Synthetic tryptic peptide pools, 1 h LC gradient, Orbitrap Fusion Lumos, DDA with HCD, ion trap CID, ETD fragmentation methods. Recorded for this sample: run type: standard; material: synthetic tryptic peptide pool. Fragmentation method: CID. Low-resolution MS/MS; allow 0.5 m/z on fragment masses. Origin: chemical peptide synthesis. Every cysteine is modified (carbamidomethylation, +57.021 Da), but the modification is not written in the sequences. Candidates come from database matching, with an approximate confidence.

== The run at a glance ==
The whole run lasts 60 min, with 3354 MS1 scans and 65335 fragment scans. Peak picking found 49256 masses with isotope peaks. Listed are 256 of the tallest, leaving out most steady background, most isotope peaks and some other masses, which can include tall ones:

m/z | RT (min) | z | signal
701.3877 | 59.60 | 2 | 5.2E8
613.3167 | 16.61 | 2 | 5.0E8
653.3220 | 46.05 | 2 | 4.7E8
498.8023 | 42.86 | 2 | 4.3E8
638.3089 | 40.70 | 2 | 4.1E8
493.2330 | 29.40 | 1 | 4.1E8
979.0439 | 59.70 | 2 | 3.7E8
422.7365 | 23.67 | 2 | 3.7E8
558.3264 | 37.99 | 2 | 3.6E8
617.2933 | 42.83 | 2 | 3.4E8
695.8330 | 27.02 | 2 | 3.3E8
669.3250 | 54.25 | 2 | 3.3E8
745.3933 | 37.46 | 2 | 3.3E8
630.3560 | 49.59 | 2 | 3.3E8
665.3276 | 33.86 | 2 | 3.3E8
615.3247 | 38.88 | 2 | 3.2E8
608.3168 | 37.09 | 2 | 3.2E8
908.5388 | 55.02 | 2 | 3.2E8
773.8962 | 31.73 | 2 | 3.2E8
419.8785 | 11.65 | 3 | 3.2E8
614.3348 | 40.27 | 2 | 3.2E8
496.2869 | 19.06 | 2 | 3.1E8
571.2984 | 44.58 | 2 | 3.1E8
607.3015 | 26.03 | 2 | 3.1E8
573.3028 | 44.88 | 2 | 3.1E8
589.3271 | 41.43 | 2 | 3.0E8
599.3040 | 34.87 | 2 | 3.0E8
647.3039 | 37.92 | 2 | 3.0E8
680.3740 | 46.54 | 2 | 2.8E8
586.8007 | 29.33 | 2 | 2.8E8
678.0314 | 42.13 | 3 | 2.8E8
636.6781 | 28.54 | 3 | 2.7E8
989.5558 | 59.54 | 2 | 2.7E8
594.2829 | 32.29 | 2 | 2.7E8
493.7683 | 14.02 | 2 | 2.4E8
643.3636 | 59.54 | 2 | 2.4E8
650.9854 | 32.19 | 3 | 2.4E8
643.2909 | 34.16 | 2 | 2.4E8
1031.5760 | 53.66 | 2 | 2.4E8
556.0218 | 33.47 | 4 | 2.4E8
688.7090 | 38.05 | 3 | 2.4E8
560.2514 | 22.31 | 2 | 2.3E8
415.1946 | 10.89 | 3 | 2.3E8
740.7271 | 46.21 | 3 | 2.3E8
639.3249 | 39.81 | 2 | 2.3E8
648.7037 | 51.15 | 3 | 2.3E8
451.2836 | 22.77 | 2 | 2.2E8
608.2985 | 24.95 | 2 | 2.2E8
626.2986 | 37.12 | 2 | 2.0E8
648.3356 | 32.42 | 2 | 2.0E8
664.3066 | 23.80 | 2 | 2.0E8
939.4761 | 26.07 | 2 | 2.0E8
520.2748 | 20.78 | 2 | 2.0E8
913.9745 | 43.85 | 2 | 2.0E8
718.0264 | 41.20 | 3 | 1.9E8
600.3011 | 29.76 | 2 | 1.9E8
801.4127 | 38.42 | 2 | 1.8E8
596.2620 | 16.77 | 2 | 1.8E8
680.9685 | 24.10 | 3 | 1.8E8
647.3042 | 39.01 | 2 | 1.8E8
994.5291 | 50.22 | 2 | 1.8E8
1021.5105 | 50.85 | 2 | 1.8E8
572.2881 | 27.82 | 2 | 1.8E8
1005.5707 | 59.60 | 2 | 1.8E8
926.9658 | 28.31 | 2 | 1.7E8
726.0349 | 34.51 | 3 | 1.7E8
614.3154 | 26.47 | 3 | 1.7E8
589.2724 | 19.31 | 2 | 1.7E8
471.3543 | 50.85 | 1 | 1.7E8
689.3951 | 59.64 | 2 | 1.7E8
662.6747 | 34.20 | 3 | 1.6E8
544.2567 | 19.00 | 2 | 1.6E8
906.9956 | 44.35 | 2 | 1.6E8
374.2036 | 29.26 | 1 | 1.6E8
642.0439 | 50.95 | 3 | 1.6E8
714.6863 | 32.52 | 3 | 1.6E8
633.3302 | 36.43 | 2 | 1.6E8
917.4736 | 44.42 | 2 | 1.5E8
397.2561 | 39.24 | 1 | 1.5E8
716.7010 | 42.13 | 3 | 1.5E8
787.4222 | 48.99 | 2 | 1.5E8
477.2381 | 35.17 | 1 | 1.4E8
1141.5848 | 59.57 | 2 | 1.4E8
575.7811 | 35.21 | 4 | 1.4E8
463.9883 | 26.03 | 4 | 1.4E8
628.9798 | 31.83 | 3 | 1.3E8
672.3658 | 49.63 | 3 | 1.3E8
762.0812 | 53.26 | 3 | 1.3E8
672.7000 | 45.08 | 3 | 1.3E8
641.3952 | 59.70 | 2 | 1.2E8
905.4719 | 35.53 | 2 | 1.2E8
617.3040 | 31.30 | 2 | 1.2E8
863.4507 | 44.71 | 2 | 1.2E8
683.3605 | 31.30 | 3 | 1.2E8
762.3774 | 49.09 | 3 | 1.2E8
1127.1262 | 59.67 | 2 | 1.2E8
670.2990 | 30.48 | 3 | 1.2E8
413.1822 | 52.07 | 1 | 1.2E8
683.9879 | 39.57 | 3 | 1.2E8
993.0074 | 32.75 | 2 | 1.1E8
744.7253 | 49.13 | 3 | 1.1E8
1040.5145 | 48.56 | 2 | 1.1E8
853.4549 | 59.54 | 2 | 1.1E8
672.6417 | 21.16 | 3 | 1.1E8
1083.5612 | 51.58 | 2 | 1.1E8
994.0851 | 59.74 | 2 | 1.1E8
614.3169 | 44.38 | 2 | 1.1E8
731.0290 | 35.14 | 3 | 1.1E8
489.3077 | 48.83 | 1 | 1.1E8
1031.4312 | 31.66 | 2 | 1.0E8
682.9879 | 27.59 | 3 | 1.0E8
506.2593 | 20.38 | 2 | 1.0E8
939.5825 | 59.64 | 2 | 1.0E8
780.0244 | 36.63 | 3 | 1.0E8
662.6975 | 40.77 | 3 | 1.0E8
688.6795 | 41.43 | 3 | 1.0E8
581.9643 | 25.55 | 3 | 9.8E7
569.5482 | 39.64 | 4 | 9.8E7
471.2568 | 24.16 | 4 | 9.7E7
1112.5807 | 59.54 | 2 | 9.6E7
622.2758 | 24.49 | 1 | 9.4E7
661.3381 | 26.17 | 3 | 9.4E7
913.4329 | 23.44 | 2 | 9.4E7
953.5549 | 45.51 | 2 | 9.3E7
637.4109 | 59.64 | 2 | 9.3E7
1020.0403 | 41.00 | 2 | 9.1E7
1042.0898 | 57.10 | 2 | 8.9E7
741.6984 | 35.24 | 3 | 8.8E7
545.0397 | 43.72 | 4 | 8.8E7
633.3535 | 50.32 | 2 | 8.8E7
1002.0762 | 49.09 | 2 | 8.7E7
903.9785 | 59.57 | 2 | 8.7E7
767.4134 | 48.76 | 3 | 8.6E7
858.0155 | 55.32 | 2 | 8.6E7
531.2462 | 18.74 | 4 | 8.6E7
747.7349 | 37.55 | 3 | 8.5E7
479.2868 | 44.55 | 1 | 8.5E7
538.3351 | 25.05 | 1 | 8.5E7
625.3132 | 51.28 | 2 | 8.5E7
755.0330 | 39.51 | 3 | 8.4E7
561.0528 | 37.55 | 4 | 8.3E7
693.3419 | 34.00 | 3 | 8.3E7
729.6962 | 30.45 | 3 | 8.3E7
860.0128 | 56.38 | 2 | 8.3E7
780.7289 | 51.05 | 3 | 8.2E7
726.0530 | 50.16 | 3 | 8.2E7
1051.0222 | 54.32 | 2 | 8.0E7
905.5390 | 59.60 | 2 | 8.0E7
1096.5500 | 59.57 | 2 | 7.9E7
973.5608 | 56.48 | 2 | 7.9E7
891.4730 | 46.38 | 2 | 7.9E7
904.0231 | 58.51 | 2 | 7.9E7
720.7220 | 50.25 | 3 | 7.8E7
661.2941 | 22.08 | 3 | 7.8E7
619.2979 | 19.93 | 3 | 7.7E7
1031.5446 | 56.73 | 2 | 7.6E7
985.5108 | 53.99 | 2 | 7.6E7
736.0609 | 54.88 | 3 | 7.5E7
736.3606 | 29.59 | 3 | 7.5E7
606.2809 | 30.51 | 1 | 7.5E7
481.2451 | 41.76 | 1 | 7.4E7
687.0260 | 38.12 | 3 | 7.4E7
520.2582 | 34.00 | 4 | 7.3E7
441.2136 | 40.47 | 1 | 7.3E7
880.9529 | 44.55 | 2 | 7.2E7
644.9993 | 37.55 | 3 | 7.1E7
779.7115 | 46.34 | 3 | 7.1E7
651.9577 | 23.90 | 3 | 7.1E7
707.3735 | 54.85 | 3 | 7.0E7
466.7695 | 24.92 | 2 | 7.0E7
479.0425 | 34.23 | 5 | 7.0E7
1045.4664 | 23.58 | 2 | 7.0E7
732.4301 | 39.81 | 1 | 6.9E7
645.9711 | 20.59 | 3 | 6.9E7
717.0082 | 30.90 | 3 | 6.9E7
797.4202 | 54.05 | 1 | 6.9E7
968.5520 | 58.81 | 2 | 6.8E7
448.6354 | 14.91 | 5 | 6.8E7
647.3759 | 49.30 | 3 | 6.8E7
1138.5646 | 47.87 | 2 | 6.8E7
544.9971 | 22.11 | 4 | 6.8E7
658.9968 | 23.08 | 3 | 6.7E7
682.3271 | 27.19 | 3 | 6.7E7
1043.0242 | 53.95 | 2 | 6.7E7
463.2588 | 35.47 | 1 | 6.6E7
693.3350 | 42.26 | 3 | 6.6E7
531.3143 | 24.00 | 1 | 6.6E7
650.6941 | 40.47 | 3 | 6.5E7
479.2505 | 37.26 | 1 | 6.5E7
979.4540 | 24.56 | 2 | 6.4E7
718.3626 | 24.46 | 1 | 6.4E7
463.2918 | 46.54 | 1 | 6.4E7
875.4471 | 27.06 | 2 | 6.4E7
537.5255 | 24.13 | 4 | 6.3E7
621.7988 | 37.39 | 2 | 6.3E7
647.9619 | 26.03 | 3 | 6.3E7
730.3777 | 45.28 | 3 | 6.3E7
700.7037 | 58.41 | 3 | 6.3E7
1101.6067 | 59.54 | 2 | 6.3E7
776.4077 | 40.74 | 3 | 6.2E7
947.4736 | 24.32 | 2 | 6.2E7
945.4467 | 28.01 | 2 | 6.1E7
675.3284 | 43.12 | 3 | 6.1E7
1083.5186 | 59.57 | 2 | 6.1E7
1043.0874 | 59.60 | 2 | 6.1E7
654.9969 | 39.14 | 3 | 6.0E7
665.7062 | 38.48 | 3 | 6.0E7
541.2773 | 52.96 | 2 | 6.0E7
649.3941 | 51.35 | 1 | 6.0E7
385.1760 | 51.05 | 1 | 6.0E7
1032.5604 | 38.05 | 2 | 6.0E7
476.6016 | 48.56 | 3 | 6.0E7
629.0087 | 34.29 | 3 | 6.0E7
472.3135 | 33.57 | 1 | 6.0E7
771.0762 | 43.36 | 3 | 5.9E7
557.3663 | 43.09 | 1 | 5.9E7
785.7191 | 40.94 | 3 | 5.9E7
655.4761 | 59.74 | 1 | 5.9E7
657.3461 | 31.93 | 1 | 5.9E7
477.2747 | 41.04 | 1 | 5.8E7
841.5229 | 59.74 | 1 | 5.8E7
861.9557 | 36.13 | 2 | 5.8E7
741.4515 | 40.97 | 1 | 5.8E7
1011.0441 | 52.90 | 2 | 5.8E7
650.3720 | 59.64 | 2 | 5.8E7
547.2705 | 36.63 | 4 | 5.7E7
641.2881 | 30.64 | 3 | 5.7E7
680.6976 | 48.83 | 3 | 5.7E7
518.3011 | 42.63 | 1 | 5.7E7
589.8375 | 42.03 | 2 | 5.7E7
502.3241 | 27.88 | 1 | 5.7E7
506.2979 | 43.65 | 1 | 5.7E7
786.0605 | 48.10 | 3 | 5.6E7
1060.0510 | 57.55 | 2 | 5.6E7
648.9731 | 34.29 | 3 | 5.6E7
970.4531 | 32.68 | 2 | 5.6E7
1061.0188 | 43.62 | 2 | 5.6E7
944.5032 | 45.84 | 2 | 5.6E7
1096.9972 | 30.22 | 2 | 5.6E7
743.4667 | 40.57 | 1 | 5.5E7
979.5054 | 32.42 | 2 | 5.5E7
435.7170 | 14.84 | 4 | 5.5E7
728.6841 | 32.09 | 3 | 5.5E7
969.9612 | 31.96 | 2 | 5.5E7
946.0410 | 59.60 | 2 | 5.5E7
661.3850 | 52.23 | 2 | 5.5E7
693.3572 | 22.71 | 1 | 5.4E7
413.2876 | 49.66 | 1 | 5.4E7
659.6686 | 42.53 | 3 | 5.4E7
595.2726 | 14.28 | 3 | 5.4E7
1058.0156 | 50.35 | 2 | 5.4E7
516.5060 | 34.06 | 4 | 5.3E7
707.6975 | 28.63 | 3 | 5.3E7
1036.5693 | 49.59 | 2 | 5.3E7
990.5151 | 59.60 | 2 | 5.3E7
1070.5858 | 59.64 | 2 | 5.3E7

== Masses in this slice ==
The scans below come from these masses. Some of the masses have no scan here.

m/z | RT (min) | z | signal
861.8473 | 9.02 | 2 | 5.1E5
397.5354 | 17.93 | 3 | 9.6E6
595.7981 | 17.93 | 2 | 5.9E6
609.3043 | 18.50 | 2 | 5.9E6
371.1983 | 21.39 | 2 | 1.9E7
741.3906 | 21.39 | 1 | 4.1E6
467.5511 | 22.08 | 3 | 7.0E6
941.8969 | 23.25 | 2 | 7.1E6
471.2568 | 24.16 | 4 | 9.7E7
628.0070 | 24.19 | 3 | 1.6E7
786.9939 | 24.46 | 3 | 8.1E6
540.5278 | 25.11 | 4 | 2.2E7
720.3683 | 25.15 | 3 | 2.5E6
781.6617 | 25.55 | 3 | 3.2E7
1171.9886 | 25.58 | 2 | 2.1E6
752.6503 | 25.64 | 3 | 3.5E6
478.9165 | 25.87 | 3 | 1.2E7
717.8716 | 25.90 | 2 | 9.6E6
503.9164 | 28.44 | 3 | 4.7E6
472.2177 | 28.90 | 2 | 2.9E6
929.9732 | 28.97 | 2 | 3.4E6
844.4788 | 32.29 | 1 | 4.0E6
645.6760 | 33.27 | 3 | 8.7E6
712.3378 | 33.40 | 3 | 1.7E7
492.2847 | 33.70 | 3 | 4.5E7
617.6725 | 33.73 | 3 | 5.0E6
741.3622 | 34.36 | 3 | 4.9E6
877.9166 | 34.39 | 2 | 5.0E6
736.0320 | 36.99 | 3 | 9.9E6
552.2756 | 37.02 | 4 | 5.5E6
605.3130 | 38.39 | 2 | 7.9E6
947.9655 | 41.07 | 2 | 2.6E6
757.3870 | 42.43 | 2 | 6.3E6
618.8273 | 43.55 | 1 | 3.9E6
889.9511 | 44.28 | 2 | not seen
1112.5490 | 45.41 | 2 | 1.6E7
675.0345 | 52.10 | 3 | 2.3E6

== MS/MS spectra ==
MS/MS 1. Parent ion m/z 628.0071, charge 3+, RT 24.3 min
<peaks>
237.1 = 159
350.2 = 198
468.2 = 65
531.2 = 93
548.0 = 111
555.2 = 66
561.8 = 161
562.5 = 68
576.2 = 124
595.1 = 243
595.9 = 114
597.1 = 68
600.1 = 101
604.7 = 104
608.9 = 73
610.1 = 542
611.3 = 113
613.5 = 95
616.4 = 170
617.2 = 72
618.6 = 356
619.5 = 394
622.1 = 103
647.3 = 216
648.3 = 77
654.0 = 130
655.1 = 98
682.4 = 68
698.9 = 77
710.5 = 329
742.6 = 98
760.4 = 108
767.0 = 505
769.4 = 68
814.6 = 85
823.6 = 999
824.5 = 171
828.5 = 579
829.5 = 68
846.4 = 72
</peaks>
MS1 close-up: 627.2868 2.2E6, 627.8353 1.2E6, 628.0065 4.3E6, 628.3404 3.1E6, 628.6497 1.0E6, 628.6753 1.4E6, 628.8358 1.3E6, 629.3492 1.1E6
Annotated peaks:
237.1 b2
350.2 b3
561.8 b11 2+
576.2 y6
595.1 y18 3+
613.5 y13 2+
618.6 b12 2+
622.1 parent-H2O 3+
647.3 y7
648.3 y7 iso1
654.0 b13 2+
710.5 y15 2+
760.4 y8
767.0 y16 2+
814.6 y17-H2O 2+
823.6 y17 2+
Assignment: VHLIGHSLGAHLAGEAGSR
Confidence: good, 90%

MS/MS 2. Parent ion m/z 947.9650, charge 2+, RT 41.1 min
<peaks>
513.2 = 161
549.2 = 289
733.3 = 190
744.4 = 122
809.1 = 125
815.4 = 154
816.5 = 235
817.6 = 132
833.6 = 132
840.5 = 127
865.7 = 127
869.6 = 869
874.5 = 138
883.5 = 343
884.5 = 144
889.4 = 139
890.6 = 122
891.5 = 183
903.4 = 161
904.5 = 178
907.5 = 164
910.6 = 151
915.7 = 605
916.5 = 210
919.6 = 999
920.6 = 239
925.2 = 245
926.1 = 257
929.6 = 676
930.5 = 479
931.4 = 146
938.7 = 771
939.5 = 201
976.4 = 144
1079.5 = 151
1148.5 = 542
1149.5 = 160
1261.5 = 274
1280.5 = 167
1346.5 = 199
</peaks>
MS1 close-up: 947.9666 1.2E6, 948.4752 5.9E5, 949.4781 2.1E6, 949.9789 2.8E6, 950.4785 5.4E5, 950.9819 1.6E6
Annotated peaks:
549.2 y4
733.3 y6
815.4 y7-NH3
889.4 y8
938.7 parent-H2O 2+
976.4 y9
1148.5 y11
1149.5 y11 iso1
1261.5 y12
1346.5 b14
Assignment: YVGENALGDSGVAILCEK
Confidence: good, 90%

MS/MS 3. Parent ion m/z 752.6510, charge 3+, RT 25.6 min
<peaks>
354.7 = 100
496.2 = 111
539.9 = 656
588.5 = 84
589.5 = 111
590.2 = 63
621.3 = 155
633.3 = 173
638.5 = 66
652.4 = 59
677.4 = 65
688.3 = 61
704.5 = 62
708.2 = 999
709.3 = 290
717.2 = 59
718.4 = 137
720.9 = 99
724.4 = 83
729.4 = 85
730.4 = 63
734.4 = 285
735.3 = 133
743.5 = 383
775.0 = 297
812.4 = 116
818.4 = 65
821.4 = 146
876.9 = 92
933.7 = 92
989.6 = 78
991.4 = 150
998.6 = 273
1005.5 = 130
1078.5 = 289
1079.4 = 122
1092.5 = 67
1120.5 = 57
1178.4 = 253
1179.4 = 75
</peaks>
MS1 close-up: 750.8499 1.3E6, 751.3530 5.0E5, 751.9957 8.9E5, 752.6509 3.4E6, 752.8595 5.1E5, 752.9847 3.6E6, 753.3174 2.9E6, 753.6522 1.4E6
Annotated peaks:
539.9 b9 2+
590.2 y10 2+
633.3 y5
688.3 b6
812.4 b14 2+
818.4 b7-NH3
1078.5 b9
1178.4 y10
1179.4 y10 iso1
Assignment: M(ox)NVPETM(ox)NEVLDMSDDEVR
Confidence: speculative, 30%

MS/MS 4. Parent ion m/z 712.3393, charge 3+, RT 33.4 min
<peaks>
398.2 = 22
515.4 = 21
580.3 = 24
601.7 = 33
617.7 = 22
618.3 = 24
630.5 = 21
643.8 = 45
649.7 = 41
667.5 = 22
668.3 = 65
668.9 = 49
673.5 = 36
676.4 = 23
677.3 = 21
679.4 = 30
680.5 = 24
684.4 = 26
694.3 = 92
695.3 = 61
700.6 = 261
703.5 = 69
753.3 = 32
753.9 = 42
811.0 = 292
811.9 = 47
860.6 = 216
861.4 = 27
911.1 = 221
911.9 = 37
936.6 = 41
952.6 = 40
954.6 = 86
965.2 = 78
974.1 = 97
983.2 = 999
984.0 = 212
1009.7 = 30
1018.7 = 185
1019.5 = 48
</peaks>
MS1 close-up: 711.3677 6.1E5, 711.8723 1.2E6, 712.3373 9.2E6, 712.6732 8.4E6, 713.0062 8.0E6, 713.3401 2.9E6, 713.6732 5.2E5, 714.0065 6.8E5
Annotated peaks:
398.2 b5-H2O
515.4 b6
630.5 b7
753.3 y12 2+
811.0 y13 2+
860.6 y14 2+
911.1 y15 2+
952.6 b17 2+
954.6 y16 2+
974.1 y17-H2O 2+
983.2 y17 2+
1018.7 y18 2+
Assignment: VAGSTVDAVTWQHCYIDGR
Confidence: firm, 99%

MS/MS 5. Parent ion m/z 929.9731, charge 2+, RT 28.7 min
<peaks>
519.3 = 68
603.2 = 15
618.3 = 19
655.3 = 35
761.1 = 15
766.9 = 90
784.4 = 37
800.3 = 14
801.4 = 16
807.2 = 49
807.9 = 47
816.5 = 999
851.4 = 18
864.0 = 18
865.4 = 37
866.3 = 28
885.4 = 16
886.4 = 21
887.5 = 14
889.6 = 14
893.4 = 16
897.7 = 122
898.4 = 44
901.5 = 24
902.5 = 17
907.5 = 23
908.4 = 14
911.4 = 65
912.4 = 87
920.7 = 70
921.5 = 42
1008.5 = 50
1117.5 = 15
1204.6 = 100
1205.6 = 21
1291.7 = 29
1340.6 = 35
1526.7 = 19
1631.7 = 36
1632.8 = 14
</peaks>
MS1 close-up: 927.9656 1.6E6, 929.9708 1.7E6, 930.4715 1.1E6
Annotated peaks:
519.3 y5
655.3 b6
816.5 y16 2+
851.4 b8
1008.5 y10
1204.6 y12
1205.6 y12 iso1
1291.7 y13
1340.6 b13
1631.7 y16
1632.8 y16 iso1
Assignment: QVPENSPVGSM(ox)VVSVSAR
Confidence: firm, 99%

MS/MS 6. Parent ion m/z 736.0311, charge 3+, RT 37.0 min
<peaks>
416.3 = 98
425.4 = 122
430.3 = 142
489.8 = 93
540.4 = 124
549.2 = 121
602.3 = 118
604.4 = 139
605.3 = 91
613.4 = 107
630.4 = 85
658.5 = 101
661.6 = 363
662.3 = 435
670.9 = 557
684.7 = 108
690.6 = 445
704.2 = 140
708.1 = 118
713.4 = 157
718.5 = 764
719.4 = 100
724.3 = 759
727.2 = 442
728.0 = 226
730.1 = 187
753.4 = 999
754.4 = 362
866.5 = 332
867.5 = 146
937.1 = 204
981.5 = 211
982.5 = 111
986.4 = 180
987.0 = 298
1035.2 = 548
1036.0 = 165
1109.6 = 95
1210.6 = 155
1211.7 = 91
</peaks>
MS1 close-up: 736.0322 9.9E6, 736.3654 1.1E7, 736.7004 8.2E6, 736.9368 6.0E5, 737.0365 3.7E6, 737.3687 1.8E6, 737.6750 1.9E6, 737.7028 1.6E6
Annotated peaks:
425.4 b7 2+
430.3 y4
540.4 b9-H2O 2+
549.2 b9 2+
604.4 b10-H2O 2+
613.4 b10 2+
670.9 b11 2+
690.6 y18 3+
718.5 b12-H2O 2+
727.2 b12 2+
730.1 parent-H2O 3+
753.4 y7
754.4 y7 iso1
866.5 y8
867.5 y8 iso1
937.1 y16 2+
981.5 y9
982.5 y9 iso1
986.4 y17 2+
1035.2 y18 2+
1109.6 y10
1210.6 y11
1211.7 y11 iso1
Assignment: HPVMCSHFTQDLPPELGIK
Confidence: firm, 99%

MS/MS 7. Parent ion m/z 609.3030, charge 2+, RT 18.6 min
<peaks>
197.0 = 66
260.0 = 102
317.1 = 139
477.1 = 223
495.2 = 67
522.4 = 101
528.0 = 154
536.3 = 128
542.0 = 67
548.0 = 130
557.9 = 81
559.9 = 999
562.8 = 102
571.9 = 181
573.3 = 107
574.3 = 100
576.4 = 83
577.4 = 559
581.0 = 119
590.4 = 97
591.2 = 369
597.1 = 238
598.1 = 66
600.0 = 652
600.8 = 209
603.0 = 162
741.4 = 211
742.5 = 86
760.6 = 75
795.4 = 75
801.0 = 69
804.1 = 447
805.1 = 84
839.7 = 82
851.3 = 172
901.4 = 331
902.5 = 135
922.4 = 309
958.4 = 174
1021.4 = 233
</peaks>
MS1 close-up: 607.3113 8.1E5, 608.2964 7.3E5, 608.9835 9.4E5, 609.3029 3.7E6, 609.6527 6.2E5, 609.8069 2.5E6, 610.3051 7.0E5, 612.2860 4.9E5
Annotated peaks:
197.0 b2
260.0 y3
317.1 y4
477.1 y5
495.2 b5
559.9 y11 2+
571.9 b11 2+
600.0 parent-H2O 2+
741.4 b7
742.5 b7 iso1
851.3 y8
901.4 b8
902.5 b8 iso1
922.4 y9
958.4 b9
1021.4 y10
Assignment: VPVAKM(ox)VCGPSG
Confidence: firm, 99%

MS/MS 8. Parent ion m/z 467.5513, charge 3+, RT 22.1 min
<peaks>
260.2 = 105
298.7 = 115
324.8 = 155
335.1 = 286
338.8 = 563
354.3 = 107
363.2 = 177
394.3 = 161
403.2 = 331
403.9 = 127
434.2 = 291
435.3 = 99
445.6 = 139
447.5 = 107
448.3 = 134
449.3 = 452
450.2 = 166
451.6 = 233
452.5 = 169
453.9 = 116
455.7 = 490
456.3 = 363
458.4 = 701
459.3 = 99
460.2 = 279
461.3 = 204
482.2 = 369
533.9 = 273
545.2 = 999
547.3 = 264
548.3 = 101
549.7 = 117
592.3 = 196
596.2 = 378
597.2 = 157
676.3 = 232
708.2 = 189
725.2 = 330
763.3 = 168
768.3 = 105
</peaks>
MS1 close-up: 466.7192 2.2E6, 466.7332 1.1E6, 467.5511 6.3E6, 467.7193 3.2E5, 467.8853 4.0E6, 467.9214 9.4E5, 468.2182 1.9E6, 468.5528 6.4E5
Annotated peaks:
298.7 y4 2+
335.1 y2
338.8 b6 2+
363.2 y5 2+
394.3 b7-H2O 2+
403.2 b7 2+
434.2 b4
435.3 b4 iso1
460.2 b8 2+
482.2 y3
533.9 b9 2+
547.3 b5
596.2 y4
597.2 y4 iso1
676.3 b6
708.2 y5-NH3
725.2 y5
Assignment: PHAQLEENFCR
Confidence: firm, 99%

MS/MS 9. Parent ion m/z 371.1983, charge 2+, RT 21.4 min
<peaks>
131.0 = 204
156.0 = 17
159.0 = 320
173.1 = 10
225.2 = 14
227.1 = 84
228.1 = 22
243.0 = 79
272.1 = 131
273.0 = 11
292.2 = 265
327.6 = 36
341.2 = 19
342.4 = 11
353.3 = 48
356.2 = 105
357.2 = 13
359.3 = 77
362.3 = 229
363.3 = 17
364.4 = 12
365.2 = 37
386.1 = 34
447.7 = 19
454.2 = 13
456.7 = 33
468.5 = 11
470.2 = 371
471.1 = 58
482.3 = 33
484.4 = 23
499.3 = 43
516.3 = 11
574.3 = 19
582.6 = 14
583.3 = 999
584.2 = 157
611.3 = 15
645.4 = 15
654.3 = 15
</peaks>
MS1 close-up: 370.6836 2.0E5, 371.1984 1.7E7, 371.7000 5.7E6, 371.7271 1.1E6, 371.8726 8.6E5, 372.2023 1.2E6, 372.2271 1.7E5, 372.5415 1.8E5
Annotated peaks:
131.0 a2
159.0 b2
227.1 y4-H2O 2+ or y4-NH3 2+
243.0 y2
272.1 b3
292.2 y5 2+
327.6 y6 2+
356.2 y3
357.2 y3 iso1
362.3 parent-H2O 2+
386.1 b4
470.2 y4
471.1 y4 iso1
482.3 b5-NH3
499.3 b5
583.3 y5
584.2 y5 iso1
Assignment: SALNLSH
Confidence: firm, 99%

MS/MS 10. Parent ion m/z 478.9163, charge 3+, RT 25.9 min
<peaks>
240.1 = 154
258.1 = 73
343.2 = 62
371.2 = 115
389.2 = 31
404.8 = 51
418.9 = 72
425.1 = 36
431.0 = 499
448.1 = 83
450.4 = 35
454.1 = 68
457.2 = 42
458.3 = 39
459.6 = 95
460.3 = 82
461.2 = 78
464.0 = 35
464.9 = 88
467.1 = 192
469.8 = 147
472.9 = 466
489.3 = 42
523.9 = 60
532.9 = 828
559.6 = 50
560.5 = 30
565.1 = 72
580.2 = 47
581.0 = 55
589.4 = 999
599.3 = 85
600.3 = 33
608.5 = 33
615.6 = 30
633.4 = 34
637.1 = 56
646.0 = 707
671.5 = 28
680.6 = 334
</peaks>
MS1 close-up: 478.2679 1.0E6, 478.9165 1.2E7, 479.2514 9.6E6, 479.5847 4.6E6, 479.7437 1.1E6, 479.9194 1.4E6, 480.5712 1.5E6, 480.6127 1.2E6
Annotated peaks:
240.1 b3-H2O
258.1 b3
371.2 b4
418.9 b8 2+
431.0 y12 3+
459.6 b9-H2O 2+ or b9-NH3 2+
472.9 parent-H2O 3+
489.3 y9 2+
532.9 y10 2+
589.4 y11 2+
599.3 y6
600.3 y6 iso1
646.0 y12 2+
680.6 b13 2+
Assignment: GSLISHQLVHTGEG
Confidence: firm, 99%

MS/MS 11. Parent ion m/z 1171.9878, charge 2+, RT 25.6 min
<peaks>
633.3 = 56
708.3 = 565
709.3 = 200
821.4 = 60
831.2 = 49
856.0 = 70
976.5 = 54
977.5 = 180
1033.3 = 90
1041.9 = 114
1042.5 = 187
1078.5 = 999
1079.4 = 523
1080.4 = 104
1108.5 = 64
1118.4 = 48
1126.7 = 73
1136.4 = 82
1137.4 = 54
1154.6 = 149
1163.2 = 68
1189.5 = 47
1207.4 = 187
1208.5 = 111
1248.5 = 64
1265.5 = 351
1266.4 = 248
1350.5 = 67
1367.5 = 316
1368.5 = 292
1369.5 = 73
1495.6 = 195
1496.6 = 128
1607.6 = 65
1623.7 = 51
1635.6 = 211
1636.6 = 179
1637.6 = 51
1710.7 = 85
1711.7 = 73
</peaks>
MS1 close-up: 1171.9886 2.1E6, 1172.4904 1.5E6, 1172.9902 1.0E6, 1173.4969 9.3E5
Annotated peaks:
633.3 b5
708.3 y6
709.3 y6 iso1
821.4 y7
831.2 b7-NH3
856.0 y14 2+
976.5 b8
977.5 y16 2+
1041.9 y17 2+
1078.5 y9
1079.4 y9 iso1
1108.5 a9
1118.4 b9-H2O
1136.4 b9
1137.4 b9 iso1
1189.5 y10-H2O
1207.4 y10
1208.5 y10 iso1
1248.5 b10-NH3
1265.5 b10
1266.4 b10 iso1
1350.5 y11-NH3
1367.5 y11
1368.5 y11 iso1
1495.6 y12
1496.6 y12 iso1
1607.6 a13
1623.7 y13
1635.6 b13
1636.6 b13 iso1
1710.7 y14
1711.7 y14 iso1
Assignment: MEENESQKCEPCLPYSADR
Confidence: firm, 99%

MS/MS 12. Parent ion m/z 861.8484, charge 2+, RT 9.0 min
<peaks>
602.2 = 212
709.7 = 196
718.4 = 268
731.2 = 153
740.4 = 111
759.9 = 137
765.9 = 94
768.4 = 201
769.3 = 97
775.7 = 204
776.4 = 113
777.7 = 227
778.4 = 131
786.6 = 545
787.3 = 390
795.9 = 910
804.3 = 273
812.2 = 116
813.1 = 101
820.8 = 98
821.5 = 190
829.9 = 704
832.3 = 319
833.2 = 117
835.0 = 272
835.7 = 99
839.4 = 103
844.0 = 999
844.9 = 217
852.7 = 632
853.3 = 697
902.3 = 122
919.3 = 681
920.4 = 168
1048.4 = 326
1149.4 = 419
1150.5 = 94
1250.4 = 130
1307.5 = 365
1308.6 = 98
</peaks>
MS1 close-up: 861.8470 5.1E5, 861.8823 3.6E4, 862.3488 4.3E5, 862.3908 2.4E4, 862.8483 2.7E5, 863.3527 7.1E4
Annotated peaks:
602.2 y5
718.4 y13 2+
731.2 y6
775.7 y14 2+
795.9 b15 2+
804.3 b8
832.3 y7
833.2 y7 iso1
853.3 parent-H2O 2+
902.3 y8-NH3
919.3 y8
920.4 y8 iso1
1048.4 y9
1149.4 y10
1150.5 y10 iso1
1250.4 y11
1307.5 y12
1308.6 y12 iso1
Assignment: ATDQGTTESTEHM(ox)GQN
Confidence: firm, 99%

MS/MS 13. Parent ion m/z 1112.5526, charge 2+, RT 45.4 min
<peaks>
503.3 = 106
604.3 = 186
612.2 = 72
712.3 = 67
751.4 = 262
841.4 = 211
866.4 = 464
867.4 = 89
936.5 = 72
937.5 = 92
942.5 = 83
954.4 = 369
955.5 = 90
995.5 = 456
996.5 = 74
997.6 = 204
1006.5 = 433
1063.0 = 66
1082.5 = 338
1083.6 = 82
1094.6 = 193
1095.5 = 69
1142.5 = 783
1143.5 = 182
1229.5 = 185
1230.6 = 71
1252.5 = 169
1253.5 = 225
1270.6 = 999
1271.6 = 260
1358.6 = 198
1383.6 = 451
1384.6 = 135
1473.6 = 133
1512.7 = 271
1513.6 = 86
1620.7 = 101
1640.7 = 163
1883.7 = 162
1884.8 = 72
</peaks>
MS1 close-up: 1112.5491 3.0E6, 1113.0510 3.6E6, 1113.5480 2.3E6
Annotated peaks:
503.3 y4
604.3 y5
712.3 b7
751.4 y6
841.4 b8
866.4 y7
867.4 y7 iso1
936.5 b9-H2O
937.5 b9-NH3
942.5 y16 2+
954.4 b9
955.5 b9 iso1
995.5 y8
996.5 y8 iso1
997.6 y17-H2O 2+
1006.5 y17 2+
1063.0 y18 2+
1082.5 b10
1083.6 b10 iso1
1142.5 y9
1143.5 y9 iso1
1229.5 b11
1230.6 b11 iso1
1252.5 y10-H2O
1253.5 y10-NH3
1270.6 y10
1271.6 y10 iso1
1358.6 b12
1383.6 y11
1384.6 y11 iso1
1473.6 b13
1512.7 y12
1513.6 y12 iso1
1620.7 b14
1640.7 y13
1883.7 y16
1884.8 y16 iso1
Assignment: VLQGGEQEIQFEDFTNTLR
Confidence: firm, 99%

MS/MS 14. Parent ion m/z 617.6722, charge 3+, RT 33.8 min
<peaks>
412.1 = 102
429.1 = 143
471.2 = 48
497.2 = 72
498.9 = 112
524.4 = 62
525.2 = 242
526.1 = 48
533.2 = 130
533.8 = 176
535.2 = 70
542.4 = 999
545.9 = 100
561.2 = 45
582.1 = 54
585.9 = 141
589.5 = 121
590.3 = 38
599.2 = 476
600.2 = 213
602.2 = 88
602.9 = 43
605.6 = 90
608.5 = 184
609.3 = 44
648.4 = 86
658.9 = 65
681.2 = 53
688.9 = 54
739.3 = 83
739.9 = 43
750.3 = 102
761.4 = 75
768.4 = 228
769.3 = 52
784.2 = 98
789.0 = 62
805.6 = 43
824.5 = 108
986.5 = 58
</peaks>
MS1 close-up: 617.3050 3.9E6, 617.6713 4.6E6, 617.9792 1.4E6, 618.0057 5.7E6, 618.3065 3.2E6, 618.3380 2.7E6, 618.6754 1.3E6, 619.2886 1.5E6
Annotated peaks:
535.2 y5
542.4 y10 2+
545.9 b11 2+
582.1 b6
585.9 y11 2+
602.2 b12 2+
648.4 y6
658.9 b13 2+
681.2 b7
750.3 b8-H2O
761.4 y7
768.4 b8
769.3 b8 iso1
986.5 y9
Assignment: VNHGSSVSPPQIISSTIK
Confidence: good, 90%

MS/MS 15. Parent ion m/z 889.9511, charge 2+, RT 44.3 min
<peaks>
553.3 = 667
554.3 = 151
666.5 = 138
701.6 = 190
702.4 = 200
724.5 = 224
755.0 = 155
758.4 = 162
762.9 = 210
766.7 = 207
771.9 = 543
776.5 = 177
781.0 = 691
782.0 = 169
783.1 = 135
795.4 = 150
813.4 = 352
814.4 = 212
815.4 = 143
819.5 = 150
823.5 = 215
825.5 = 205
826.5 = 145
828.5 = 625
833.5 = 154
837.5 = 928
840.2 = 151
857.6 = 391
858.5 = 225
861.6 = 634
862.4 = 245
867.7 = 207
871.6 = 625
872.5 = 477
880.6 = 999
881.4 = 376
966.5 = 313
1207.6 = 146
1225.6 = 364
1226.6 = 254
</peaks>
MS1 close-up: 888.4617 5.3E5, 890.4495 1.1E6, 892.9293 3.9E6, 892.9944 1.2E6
Annotated peaks:
724.5 b13 2+
781.0 b14 2+
795.4 b7-H2O
813.4 b7
814.4 b7 iso1
837.5 b15 2+ or y15-H2O 2+
880.6 parent-H2O 2+
966.5 y9
Assignment: SHLIFSQPSYADTLIS
Confidence: good, 90%

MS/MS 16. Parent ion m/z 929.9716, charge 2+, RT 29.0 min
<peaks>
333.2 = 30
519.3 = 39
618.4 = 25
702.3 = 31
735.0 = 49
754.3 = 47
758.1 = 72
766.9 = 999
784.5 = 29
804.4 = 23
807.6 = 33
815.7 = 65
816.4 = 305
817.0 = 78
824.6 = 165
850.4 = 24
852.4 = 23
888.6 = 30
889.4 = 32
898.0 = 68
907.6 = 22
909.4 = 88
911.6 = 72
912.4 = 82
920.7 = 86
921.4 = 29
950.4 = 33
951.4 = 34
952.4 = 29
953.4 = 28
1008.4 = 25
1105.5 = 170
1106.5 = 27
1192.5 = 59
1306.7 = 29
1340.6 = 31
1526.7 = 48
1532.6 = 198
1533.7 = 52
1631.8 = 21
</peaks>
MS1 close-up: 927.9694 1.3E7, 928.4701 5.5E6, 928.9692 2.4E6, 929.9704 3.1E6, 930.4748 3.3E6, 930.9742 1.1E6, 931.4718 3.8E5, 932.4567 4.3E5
Same precursor as scan 5 and at about the same time. The peaks in common include scan 5's b13, y5, y10, y16 and y16 2+.
Annotated peaks:
333.2 y3
519.3 y5
618.4 y6
816.4 y16 2+
920.7 parent-H2O 2+
951.4 y9
1008.4 y10
1340.6 b13
1526.7 b15
1631.8 y16
Assignment: QVPENSPVGSM(ox)VVSVSAR
Confidence: good, 90%

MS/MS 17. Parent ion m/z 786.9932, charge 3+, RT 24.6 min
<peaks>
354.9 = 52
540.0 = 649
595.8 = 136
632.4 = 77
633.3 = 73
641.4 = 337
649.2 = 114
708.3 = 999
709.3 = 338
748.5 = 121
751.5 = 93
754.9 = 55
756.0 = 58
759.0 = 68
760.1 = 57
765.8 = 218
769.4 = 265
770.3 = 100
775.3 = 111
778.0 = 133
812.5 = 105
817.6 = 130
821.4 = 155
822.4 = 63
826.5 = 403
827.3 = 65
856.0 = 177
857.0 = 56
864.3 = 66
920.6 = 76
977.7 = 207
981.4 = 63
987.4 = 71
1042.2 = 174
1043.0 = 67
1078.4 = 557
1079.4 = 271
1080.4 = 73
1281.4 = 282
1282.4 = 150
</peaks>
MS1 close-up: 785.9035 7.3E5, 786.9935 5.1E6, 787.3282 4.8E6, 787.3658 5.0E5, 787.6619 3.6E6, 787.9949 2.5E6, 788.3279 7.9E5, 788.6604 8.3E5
Against scan 11, this peptide measures about 16.00 Da heavier. The peaks in common include scan 11's y6, y7, y9, y14 2+, y16 2+ and y17 2+. Shifted by that mass: that scan's b5 to 649.2, b10 to 1281.4.
Annotated peaks:
354.9 y6 2+
540.0 y9 2+
641.4 b10 2+
649.2 b5
708.3 y6
709.3 y6 iso1
748.5 y12 2+
812.5 y13 2+
817.6 b13-H2O 2+ or b13-NH3 2+
821.4 y7
822.4 y7 iso1
826.5 b13 2+
856.0 y14 2+
864.3 b7
920.6 y15 2+
977.7 y16 2+
981.4 y8
1042.2 y17 2+
1078.4 y9
1079.4 y9 iso1
1281.4 b10
1282.4 b10 iso1
Assignment: M(ox)EENESQKCEPCLPYSADR
Confidence: firm, 99%

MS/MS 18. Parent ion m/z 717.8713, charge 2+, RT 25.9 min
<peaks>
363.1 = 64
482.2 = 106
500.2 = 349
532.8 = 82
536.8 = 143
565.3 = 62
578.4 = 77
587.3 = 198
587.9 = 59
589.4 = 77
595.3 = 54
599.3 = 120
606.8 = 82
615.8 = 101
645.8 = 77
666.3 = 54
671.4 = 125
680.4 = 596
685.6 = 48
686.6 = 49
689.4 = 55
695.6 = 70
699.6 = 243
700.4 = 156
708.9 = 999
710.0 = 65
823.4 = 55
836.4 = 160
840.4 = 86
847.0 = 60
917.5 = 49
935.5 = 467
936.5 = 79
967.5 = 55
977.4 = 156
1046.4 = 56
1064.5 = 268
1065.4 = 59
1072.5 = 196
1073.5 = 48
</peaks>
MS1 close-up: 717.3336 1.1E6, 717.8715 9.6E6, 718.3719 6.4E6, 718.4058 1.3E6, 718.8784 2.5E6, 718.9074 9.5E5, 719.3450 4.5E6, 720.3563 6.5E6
Same neutral mass as scan 10, in a different charge state and at about the same time. Recurring here: that scan's y6, y10 2+, y11 2+ and y12 2+.
Annotated peaks:
363.1 y4
482.2 y5-H2O
500.2 y5
532.8 y10 2+
536.8 b10 2+
587.3 b11 2+
589.4 y11 2+
595.3 b6
599.3 y6
615.8 b12 2+
645.8 y12 2+
680.4 b13 2+ or y13-H2O 2+
689.4 y13 2+
708.9 parent-H2O 2+
823.4 y8-NH3
836.4 b8
840.4 y8
917.5 b9-H2O
935.5 b9
936.5 b9 iso1
977.4 y9
1046.4 y10-H2O
1064.5 y10
1065.4 y10 iso1
1072.5 b10
1073.5 b10 iso1
Assignment: GSLISHQLVHTGEG
Confidence: firm, 99%

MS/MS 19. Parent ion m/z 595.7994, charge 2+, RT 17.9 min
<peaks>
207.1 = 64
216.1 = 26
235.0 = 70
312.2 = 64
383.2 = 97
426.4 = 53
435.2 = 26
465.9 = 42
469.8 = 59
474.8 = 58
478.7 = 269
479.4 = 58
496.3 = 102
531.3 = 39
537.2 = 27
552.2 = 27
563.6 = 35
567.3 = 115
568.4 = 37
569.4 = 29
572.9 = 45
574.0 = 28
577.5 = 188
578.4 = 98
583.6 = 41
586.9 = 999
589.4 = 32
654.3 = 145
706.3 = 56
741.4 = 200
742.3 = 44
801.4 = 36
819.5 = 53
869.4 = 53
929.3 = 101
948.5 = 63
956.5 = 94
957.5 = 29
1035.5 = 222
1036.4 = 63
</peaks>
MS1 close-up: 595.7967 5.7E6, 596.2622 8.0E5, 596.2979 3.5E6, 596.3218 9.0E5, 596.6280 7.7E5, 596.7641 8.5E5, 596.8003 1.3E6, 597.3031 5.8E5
Annotated peaks:
207.1 a2
235.0 b2
312.2 y2
383.2 y3
435.2 y8 2+
478.7 y9 2+
496.3 y4
537.2 b5
552.2 y10 2+
567.3 y5
568.4 y5 iso1
586.9 parent-H2O 2+
654.3 y6
741.4 y7
742.3 y7 iso1
869.4 y8
956.5 y9
957.5 y9 iso1
1035.5 b10
1036.4 b10 iso1
Assignment: SFSQSSALARH
Confidence: firm, 99%

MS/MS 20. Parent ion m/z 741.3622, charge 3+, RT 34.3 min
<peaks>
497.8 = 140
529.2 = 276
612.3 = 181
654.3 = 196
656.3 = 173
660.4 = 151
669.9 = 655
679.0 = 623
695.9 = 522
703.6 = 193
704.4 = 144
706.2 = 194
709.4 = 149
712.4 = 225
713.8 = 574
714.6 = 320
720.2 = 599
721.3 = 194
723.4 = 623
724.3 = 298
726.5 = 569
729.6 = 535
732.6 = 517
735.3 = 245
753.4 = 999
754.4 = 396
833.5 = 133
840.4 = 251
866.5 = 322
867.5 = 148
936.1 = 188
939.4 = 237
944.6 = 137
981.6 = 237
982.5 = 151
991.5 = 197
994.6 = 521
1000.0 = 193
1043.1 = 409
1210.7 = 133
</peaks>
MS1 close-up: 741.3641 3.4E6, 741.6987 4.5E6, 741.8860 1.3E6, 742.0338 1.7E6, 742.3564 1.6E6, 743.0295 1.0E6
Against scan 6, this peptide measures about 15.99 Da heavier. Recurring here: that scan's y7, y8, y9 and y11. Shifted by that mass, divided by the ion's charge: scan 6's b11 2+ to 679.0, y17 2+ to 994.6, y18 2+ to 1043.1, y18 3+ to 695.9.
Annotated peaks:
612.3 b10-H2O 2+
656.3 y6
669.9 b11-H2O 2+
679.0 b11 2+
695.9 y18 3+
753.4 y7
754.4 y7 iso1
866.5 y8
867.5 y8 iso1
936.1 y16-H2O 2+
944.6 b16-H2O 2+ or y16 2+
981.6 y9
982.5 y9 iso1
994.6 y17 2+
1043.1 y18 2+
1210.7 y11
Assignment: HPVM(ox)CSHFTQDLPPELGIK
Confidence: good, 90%

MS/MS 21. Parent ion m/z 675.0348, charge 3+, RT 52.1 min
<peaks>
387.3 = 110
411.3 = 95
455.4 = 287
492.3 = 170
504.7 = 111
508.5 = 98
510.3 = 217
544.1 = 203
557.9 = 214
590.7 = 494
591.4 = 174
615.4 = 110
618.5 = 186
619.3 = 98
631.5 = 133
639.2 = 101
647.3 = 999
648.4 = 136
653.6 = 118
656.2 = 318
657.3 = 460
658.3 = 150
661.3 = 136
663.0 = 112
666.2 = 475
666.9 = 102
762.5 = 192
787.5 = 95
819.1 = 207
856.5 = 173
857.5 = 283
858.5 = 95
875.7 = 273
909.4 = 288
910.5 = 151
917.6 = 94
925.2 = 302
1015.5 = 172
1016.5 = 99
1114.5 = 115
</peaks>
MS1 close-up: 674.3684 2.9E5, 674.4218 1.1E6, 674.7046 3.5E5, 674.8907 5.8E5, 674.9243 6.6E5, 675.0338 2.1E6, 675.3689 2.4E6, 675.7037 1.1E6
Annotated peaks:
387.3 y3
455.4 y7 2+
508.5 b10 2+
557.9 b11 2+
615.4 y5
618.5 y11 2+
631.5 b12 2+
762.5 y6 or b14 2+
819.1 b15 2+
875.7 b16 2+
909.4 y7
910.5 y7 iso1
925.2 b17 2+
1015.5 b10
1016.5 b10 iso1
1114.5 b11
Assignment: AFIVHGYGGLVFM(ox)DLLVR
Confidence: good, 90%

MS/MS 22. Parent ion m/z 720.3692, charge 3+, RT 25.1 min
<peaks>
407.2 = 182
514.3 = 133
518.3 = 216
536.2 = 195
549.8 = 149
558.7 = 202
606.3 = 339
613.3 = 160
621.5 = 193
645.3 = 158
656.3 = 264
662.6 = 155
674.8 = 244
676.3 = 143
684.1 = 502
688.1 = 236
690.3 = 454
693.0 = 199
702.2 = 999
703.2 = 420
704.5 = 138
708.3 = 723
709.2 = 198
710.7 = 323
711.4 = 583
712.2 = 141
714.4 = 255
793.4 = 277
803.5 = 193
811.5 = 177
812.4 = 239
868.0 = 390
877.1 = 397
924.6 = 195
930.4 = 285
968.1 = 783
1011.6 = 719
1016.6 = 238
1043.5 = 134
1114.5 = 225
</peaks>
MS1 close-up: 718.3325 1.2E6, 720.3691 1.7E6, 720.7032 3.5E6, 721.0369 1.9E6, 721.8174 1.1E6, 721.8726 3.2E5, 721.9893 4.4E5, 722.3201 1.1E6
Annotated peaks:
407.2 y3
518.3 y4-H2O
536.2 y4
558.7 b10 2+
606.3 b11-H2O 2+
674.8 y18 3+ or b12-H2O 2+
684.1 b12 2+
690.3 y12 2+
714.4 parent-H2O 3+
793.4 y7
811.5 y14 2+
812.4 b15 2+
868.0 y15 2+
877.1 b16 2+
924.6 y16 2+
930.4 y8
968.1 y17 2+
1011.6 y18 2+
1043.5 y9
1114.5 y10
Assignment: HSSLLIEHQALHAGEEPYK
Confidence: firm, 99%

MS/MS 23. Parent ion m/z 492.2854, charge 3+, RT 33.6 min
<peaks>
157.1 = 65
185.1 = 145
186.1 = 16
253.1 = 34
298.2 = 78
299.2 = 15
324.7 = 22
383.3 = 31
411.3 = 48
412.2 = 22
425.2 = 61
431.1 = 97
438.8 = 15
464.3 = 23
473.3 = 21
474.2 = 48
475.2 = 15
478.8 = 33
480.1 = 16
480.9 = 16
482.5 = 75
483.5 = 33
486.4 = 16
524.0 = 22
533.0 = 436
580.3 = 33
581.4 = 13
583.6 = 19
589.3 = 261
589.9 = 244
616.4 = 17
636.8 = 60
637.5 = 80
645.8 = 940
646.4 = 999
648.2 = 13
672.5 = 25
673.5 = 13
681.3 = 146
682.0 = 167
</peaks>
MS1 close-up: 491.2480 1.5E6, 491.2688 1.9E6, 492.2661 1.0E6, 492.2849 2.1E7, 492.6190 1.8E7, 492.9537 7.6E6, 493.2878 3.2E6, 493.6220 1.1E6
Annotated peaks:
157.1 a2
185.1 b2
298.2 b3
324.7 y5 2+
383.3 a4
411.3 b4
431.1 y11 3+
482.5 y8 2+
533.0 y9 2+
589.3 y10 2+
645.8 y11 2+
681.3 y12 2+
Assignment: LALLTSLDVHHQK
Confidence: firm, 99%

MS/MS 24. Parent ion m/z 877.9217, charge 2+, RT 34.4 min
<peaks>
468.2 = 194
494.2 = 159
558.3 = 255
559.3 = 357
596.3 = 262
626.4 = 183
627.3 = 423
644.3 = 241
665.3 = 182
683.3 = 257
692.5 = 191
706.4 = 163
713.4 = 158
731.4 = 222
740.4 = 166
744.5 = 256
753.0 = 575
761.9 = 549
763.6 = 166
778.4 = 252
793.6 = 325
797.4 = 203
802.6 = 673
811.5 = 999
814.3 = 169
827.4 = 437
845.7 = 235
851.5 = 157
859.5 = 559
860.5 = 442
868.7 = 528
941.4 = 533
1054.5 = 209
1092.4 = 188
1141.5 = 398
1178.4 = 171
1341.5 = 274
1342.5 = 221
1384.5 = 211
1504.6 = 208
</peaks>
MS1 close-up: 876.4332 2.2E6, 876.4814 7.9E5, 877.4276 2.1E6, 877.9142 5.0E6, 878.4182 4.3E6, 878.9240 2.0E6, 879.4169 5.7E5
Annotated peaks:
468.2 b4-H2O
596.3 b5-H2O
626.4 y11-H2O 2+
627.3 y5
683.3 b6-H2O
740.4 y6
761.9 b13 2+
797.4 b7-NH3
811.5 b14 2+
814.3 b7
827.4 y7
868.7 parent-H2O 2+
941.4 y8
1054.5 y9
1141.5 y10
1384.5 y12
1504.6 b13-H2O
Assignment: EQLDQSLNSLHQEVD
Confidence: good, 90%

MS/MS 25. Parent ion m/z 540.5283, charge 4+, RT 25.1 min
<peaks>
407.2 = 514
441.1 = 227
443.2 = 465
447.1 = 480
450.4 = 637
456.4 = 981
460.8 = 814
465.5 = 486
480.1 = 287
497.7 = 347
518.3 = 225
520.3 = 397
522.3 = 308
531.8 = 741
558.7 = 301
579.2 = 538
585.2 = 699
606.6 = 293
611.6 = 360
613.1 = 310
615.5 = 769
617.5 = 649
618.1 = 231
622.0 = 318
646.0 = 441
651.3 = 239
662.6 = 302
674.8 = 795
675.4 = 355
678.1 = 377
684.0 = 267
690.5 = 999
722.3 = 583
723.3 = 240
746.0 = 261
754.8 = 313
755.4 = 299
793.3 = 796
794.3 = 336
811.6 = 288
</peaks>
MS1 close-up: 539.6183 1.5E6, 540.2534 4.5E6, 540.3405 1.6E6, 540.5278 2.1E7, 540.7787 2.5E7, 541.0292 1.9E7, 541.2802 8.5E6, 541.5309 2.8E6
Same neutral mass as scan 22, at another charge and at about the same time. The peaks in common include that scan's b10 2+, b12 2+, y3, y7, y12 2+ and y14 2+.
Annotated peaks:
407.2 y3
480.1 b13 3+
518.3 y4-H2O
522.3 y9 2+
558.7 b10 2+
606.6 b11-H2O 2+
615.5 b11 2+
622.0 y11 2+
651.3 b6
684.0 b12 2+
690.5 y12 2+
722.3 y6
723.3 y6 iso1
746.0 y13-H2O 2+
754.8 y13 2+
793.3 y7
794.3 y7 iso1
811.6 y14 2+
Assignment: HSSLLIEHQALHAGEEPYK
Confidence: firm, 99%

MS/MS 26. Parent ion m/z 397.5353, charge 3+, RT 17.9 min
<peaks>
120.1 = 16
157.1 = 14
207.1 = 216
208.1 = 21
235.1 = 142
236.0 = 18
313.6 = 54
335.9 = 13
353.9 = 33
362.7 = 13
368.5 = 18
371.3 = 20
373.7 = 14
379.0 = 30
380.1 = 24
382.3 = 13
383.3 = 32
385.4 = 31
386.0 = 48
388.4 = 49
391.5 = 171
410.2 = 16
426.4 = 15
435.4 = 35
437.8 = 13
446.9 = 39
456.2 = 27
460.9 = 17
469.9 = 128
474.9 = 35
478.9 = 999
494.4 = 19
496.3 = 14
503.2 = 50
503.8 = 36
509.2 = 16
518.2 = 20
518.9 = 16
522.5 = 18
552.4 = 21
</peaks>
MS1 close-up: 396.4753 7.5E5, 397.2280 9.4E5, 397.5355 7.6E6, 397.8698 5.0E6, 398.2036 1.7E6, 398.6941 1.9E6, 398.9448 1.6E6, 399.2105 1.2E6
Same neutral mass as scan 19, in a different charge state and at about the same time. Shared peaks include scan 19's b2, y3, y8 2+, y9 2+ and y10 2+.
Annotated peaks:
207.1 a2
235.1 b2
383.3 y3
391.5 parent-H2O 3+
435.4 y8 2+
469.9 y9-H2O 2+
478.9 y9 2+
552.4 y10 2+
Assignment: SFSQSSALARH
Confidence: firm, 99%

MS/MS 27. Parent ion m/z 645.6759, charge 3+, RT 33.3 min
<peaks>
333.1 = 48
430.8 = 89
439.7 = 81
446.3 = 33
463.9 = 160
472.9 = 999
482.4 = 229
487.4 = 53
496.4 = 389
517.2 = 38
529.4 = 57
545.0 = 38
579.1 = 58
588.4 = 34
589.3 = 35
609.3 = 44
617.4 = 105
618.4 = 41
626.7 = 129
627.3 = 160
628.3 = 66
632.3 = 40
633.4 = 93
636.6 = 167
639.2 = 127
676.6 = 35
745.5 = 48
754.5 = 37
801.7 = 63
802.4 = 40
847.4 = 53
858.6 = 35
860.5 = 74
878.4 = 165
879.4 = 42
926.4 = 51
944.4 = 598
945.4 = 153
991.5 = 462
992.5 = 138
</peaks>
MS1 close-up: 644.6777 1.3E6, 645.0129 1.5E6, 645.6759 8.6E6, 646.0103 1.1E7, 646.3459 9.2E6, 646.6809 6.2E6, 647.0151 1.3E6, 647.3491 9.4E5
Annotated peaks:
333.1 y3
439.7 b8 2+
446.3 y4
463.9 y9-H2O 2+
472.9 y9 2+
496.4 b9 2+
517.2 y5
529.4 y10 2+
545.0 b10 2+
588.4 b11 2+
589.3 b5-H2O
632.3 y6
745.5 b14 2+
847.4 y8
860.5 b8-H2O
878.4 b8
879.4 b8 iso1
926.4 y9-H2O
944.4 y9
945.4 y9 iso1
991.5 b9
992.5 b9 iso1
Assignment: MPLHQISAIPSQDAISAR
Confidence: good, 90%

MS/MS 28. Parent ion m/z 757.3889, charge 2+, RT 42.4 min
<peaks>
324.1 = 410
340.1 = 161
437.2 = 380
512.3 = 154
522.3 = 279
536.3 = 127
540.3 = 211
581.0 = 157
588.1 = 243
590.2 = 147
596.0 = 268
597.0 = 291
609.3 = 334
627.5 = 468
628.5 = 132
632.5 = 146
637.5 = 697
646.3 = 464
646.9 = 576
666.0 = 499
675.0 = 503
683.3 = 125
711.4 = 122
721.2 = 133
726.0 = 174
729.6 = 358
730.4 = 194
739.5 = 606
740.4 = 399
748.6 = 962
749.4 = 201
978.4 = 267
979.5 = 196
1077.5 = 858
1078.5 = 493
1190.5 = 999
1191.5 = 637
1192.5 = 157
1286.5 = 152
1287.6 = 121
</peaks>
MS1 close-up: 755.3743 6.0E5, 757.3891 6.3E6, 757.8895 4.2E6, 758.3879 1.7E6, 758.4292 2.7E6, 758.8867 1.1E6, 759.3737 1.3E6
Annotated peaks:
324.1 y3
340.1 b3-NH3
437.2 y4
536.3 y5
596.0 b10 2+
646.3 b11 2+
675.0 b12 2+
748.6 parent-H2O 2+
978.4 b8
979.5 b8 iso1
1077.5 b9
1078.5 b9 iso1
1190.5 b10
1191.5 b10 iso1
1286.5 y11
1287.6 y11 iso1
Assignment: VQEQQHLDVLTGF
Confidence: firm, 99%

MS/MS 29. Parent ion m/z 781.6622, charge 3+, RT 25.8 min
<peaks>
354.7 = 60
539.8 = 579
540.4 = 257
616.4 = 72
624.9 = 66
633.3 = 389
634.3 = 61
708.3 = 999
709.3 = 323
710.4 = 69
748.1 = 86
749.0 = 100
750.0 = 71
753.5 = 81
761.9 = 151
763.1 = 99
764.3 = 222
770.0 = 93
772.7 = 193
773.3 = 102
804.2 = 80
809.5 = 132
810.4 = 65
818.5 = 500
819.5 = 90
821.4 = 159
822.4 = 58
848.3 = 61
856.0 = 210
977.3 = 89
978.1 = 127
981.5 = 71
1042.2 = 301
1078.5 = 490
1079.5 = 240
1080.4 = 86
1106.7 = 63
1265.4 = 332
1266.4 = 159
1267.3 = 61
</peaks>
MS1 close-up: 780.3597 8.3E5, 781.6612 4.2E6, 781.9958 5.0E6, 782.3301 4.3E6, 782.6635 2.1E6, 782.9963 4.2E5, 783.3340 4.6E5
The same neutral mass as scan 11, at another charge and at about the same time. The peaks in common include that scan's b10, y6, y7, y9, y14 2+, y16 2+ and y17 2+.
Annotated peaks:
354.7 y6 2+
539.8 y9 2+
633.3 b10 2+
708.3 y6
709.3 y6 iso1
748.1 y12 2+
761.9 b12 2+
809.5 b13-H2O 2+
818.5 b13 2+
821.4 y7
822.4 y7 iso1
848.3 b7
856.0 y14 2+
977.3 y16 2+
981.5 y8
1042.2 y17 2+
1078.5 y9
1079.5 y9 iso1
1106.7 y18 2+
1265.4 b10
1266.4 b10 iso1
Assignment: MEENESQKCEPCLPYSADR
Confidence: firm, 99%

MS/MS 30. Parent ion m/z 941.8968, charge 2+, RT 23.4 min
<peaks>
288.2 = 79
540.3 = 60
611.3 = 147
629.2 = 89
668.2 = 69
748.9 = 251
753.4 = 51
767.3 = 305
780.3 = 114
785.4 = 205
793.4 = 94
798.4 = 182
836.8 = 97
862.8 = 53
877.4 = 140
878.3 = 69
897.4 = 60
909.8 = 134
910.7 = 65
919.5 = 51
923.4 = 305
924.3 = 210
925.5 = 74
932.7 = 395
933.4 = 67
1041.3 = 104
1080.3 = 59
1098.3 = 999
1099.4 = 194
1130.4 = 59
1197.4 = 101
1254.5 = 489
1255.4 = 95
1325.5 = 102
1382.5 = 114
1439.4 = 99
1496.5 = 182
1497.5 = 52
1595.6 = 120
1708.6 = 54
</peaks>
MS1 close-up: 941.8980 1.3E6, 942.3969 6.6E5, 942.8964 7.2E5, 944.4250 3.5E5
Annotated peaks:
288.2 y2
540.3 b7-H2O
611.3 b8-H2O
629.2 b8
668.2 b9-H2O
748.9 y15 2+
767.3 b10-H2O
780.3 y6
785.4 b10
798.4 y16 2+
862.8 y17 2+
897.4 y18-H2O 2+
932.7 parent-H2O 2+
1041.3 y8
1080.3 y9-H2O
1098.3 y9
1099.4 y9 iso1
1197.4 y10
1254.5 y11
1255.4 y11 iso1
1325.5 y12
1382.5 y13
1439.4 y14
1496.5 y15
1497.5 y15 iso1
1595.6 y16
1708.6 b18
Assignment: ASEVGGGAGVGTCCCGDLR
Confidence: firm, 99%

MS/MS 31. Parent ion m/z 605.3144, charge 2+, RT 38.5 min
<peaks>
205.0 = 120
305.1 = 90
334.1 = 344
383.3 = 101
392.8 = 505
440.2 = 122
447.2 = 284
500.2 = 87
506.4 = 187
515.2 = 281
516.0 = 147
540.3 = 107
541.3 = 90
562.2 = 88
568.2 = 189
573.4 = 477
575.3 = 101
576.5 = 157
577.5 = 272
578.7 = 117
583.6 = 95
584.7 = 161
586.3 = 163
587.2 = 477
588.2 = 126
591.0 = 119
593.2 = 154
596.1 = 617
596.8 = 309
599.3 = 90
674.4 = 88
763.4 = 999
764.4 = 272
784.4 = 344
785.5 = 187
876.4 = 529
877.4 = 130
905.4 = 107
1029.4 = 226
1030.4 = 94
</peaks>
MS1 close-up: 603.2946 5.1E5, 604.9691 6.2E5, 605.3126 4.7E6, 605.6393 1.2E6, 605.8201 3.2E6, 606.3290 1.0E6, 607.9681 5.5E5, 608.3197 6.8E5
Annotated peaks:
205.0 b2
305.1 y3
334.1 b3
447.2 b4
596.1 parent-H2O 2+
763.4 y7
764.4 y7 iso1
876.4 y8
877.4 y8 iso1
905.4 b8
Assignment: M(ox)GELPFTIASK
Confidence: good, 85%

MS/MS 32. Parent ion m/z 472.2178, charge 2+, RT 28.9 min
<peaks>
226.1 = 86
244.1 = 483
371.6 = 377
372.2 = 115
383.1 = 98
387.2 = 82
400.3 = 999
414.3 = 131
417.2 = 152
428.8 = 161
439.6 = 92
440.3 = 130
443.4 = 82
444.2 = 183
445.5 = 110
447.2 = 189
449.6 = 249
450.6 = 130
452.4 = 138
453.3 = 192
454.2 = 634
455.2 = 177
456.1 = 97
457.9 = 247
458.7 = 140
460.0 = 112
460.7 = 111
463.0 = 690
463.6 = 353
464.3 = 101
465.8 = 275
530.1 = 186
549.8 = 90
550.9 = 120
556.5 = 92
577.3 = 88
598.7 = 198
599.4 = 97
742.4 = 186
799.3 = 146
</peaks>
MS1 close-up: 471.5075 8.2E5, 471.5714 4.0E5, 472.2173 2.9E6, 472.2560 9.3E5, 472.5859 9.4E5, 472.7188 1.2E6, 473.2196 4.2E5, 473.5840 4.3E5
Annotated peaks:
371.6 y6 2+
400.3 y7 2+
414.3 b5
417.2 y3
428.8 y8 2+
463.0 parent-H2O 2+
530.1 y4
742.4 y6
799.3 y7
Assignment: SGGPDLHNF
Confidence: firm, 99%

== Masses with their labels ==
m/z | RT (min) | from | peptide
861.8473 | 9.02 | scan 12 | ATDQGTTESTEHM(ox)GQN
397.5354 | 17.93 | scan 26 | SFSQSSALARH
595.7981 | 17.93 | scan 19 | SFSQSSALARH
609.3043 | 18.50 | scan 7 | VPVAKM(ox)VCGPSG
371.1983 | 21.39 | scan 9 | SALNLSH
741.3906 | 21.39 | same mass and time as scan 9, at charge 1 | SALNLSH
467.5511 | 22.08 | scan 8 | PHAQLEENFCR
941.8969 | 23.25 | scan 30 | ASEVGGGAGVGTCCCGDLR
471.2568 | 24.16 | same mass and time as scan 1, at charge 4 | VHLIGHSLGAHLAGEAGSR
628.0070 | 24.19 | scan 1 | VHLIGHSLGAHLAGEAGSR
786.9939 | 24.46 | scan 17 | M(ox)EENESQKCEPCLPYSADR
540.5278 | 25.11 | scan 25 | HSSLLIEHQALHAGEEPYK
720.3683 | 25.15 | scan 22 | HSSLLIEHQALHAGEEPYK
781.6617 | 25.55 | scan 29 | MEENESQKCEPCLPYSADR
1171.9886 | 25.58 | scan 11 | MEENESQKCEPCLPYSADR
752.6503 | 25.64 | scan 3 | M(ox)NVPETM(ox)NEVLDMSDDEVR (only a guess)
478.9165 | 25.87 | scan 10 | GSLISHQLVHTGEG
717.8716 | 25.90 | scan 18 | GSLISHQLVHTGEG
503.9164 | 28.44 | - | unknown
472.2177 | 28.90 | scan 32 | SGGPDLHNF
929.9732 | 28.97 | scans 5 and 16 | QVPENSPVGSM(ox)VVSVSAR
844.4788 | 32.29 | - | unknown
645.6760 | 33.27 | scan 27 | MPLHQISAIPSQDAISAR
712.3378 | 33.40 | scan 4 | VAGSTVDAVTWQHCYIDGR
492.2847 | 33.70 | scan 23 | LALLTSLDVHHQK
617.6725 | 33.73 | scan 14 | VNHGSSVSPPQIISSTIK
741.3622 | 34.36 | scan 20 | HPVM(ox)CSHFTQDLPPELGIK
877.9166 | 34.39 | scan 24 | EQLDQSLNSLHQEVD
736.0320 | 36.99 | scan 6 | HPVMCSHFTQDLPPELGIK
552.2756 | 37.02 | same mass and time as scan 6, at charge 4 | HPVMCSHFTQDLPPELGIK
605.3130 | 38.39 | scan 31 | M(ox)GELPFTIASK
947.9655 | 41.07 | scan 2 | YVGENALGDSGVAILCEK
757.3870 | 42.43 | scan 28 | VQEQQHLDVLTGF
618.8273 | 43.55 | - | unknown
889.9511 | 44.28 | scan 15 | SHLIFSQPSYADTLIS
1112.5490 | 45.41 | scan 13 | VLQGGEQEIQFEDFTNTLR
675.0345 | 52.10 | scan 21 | AFIVHGYGGLVFM(ox)DLLVR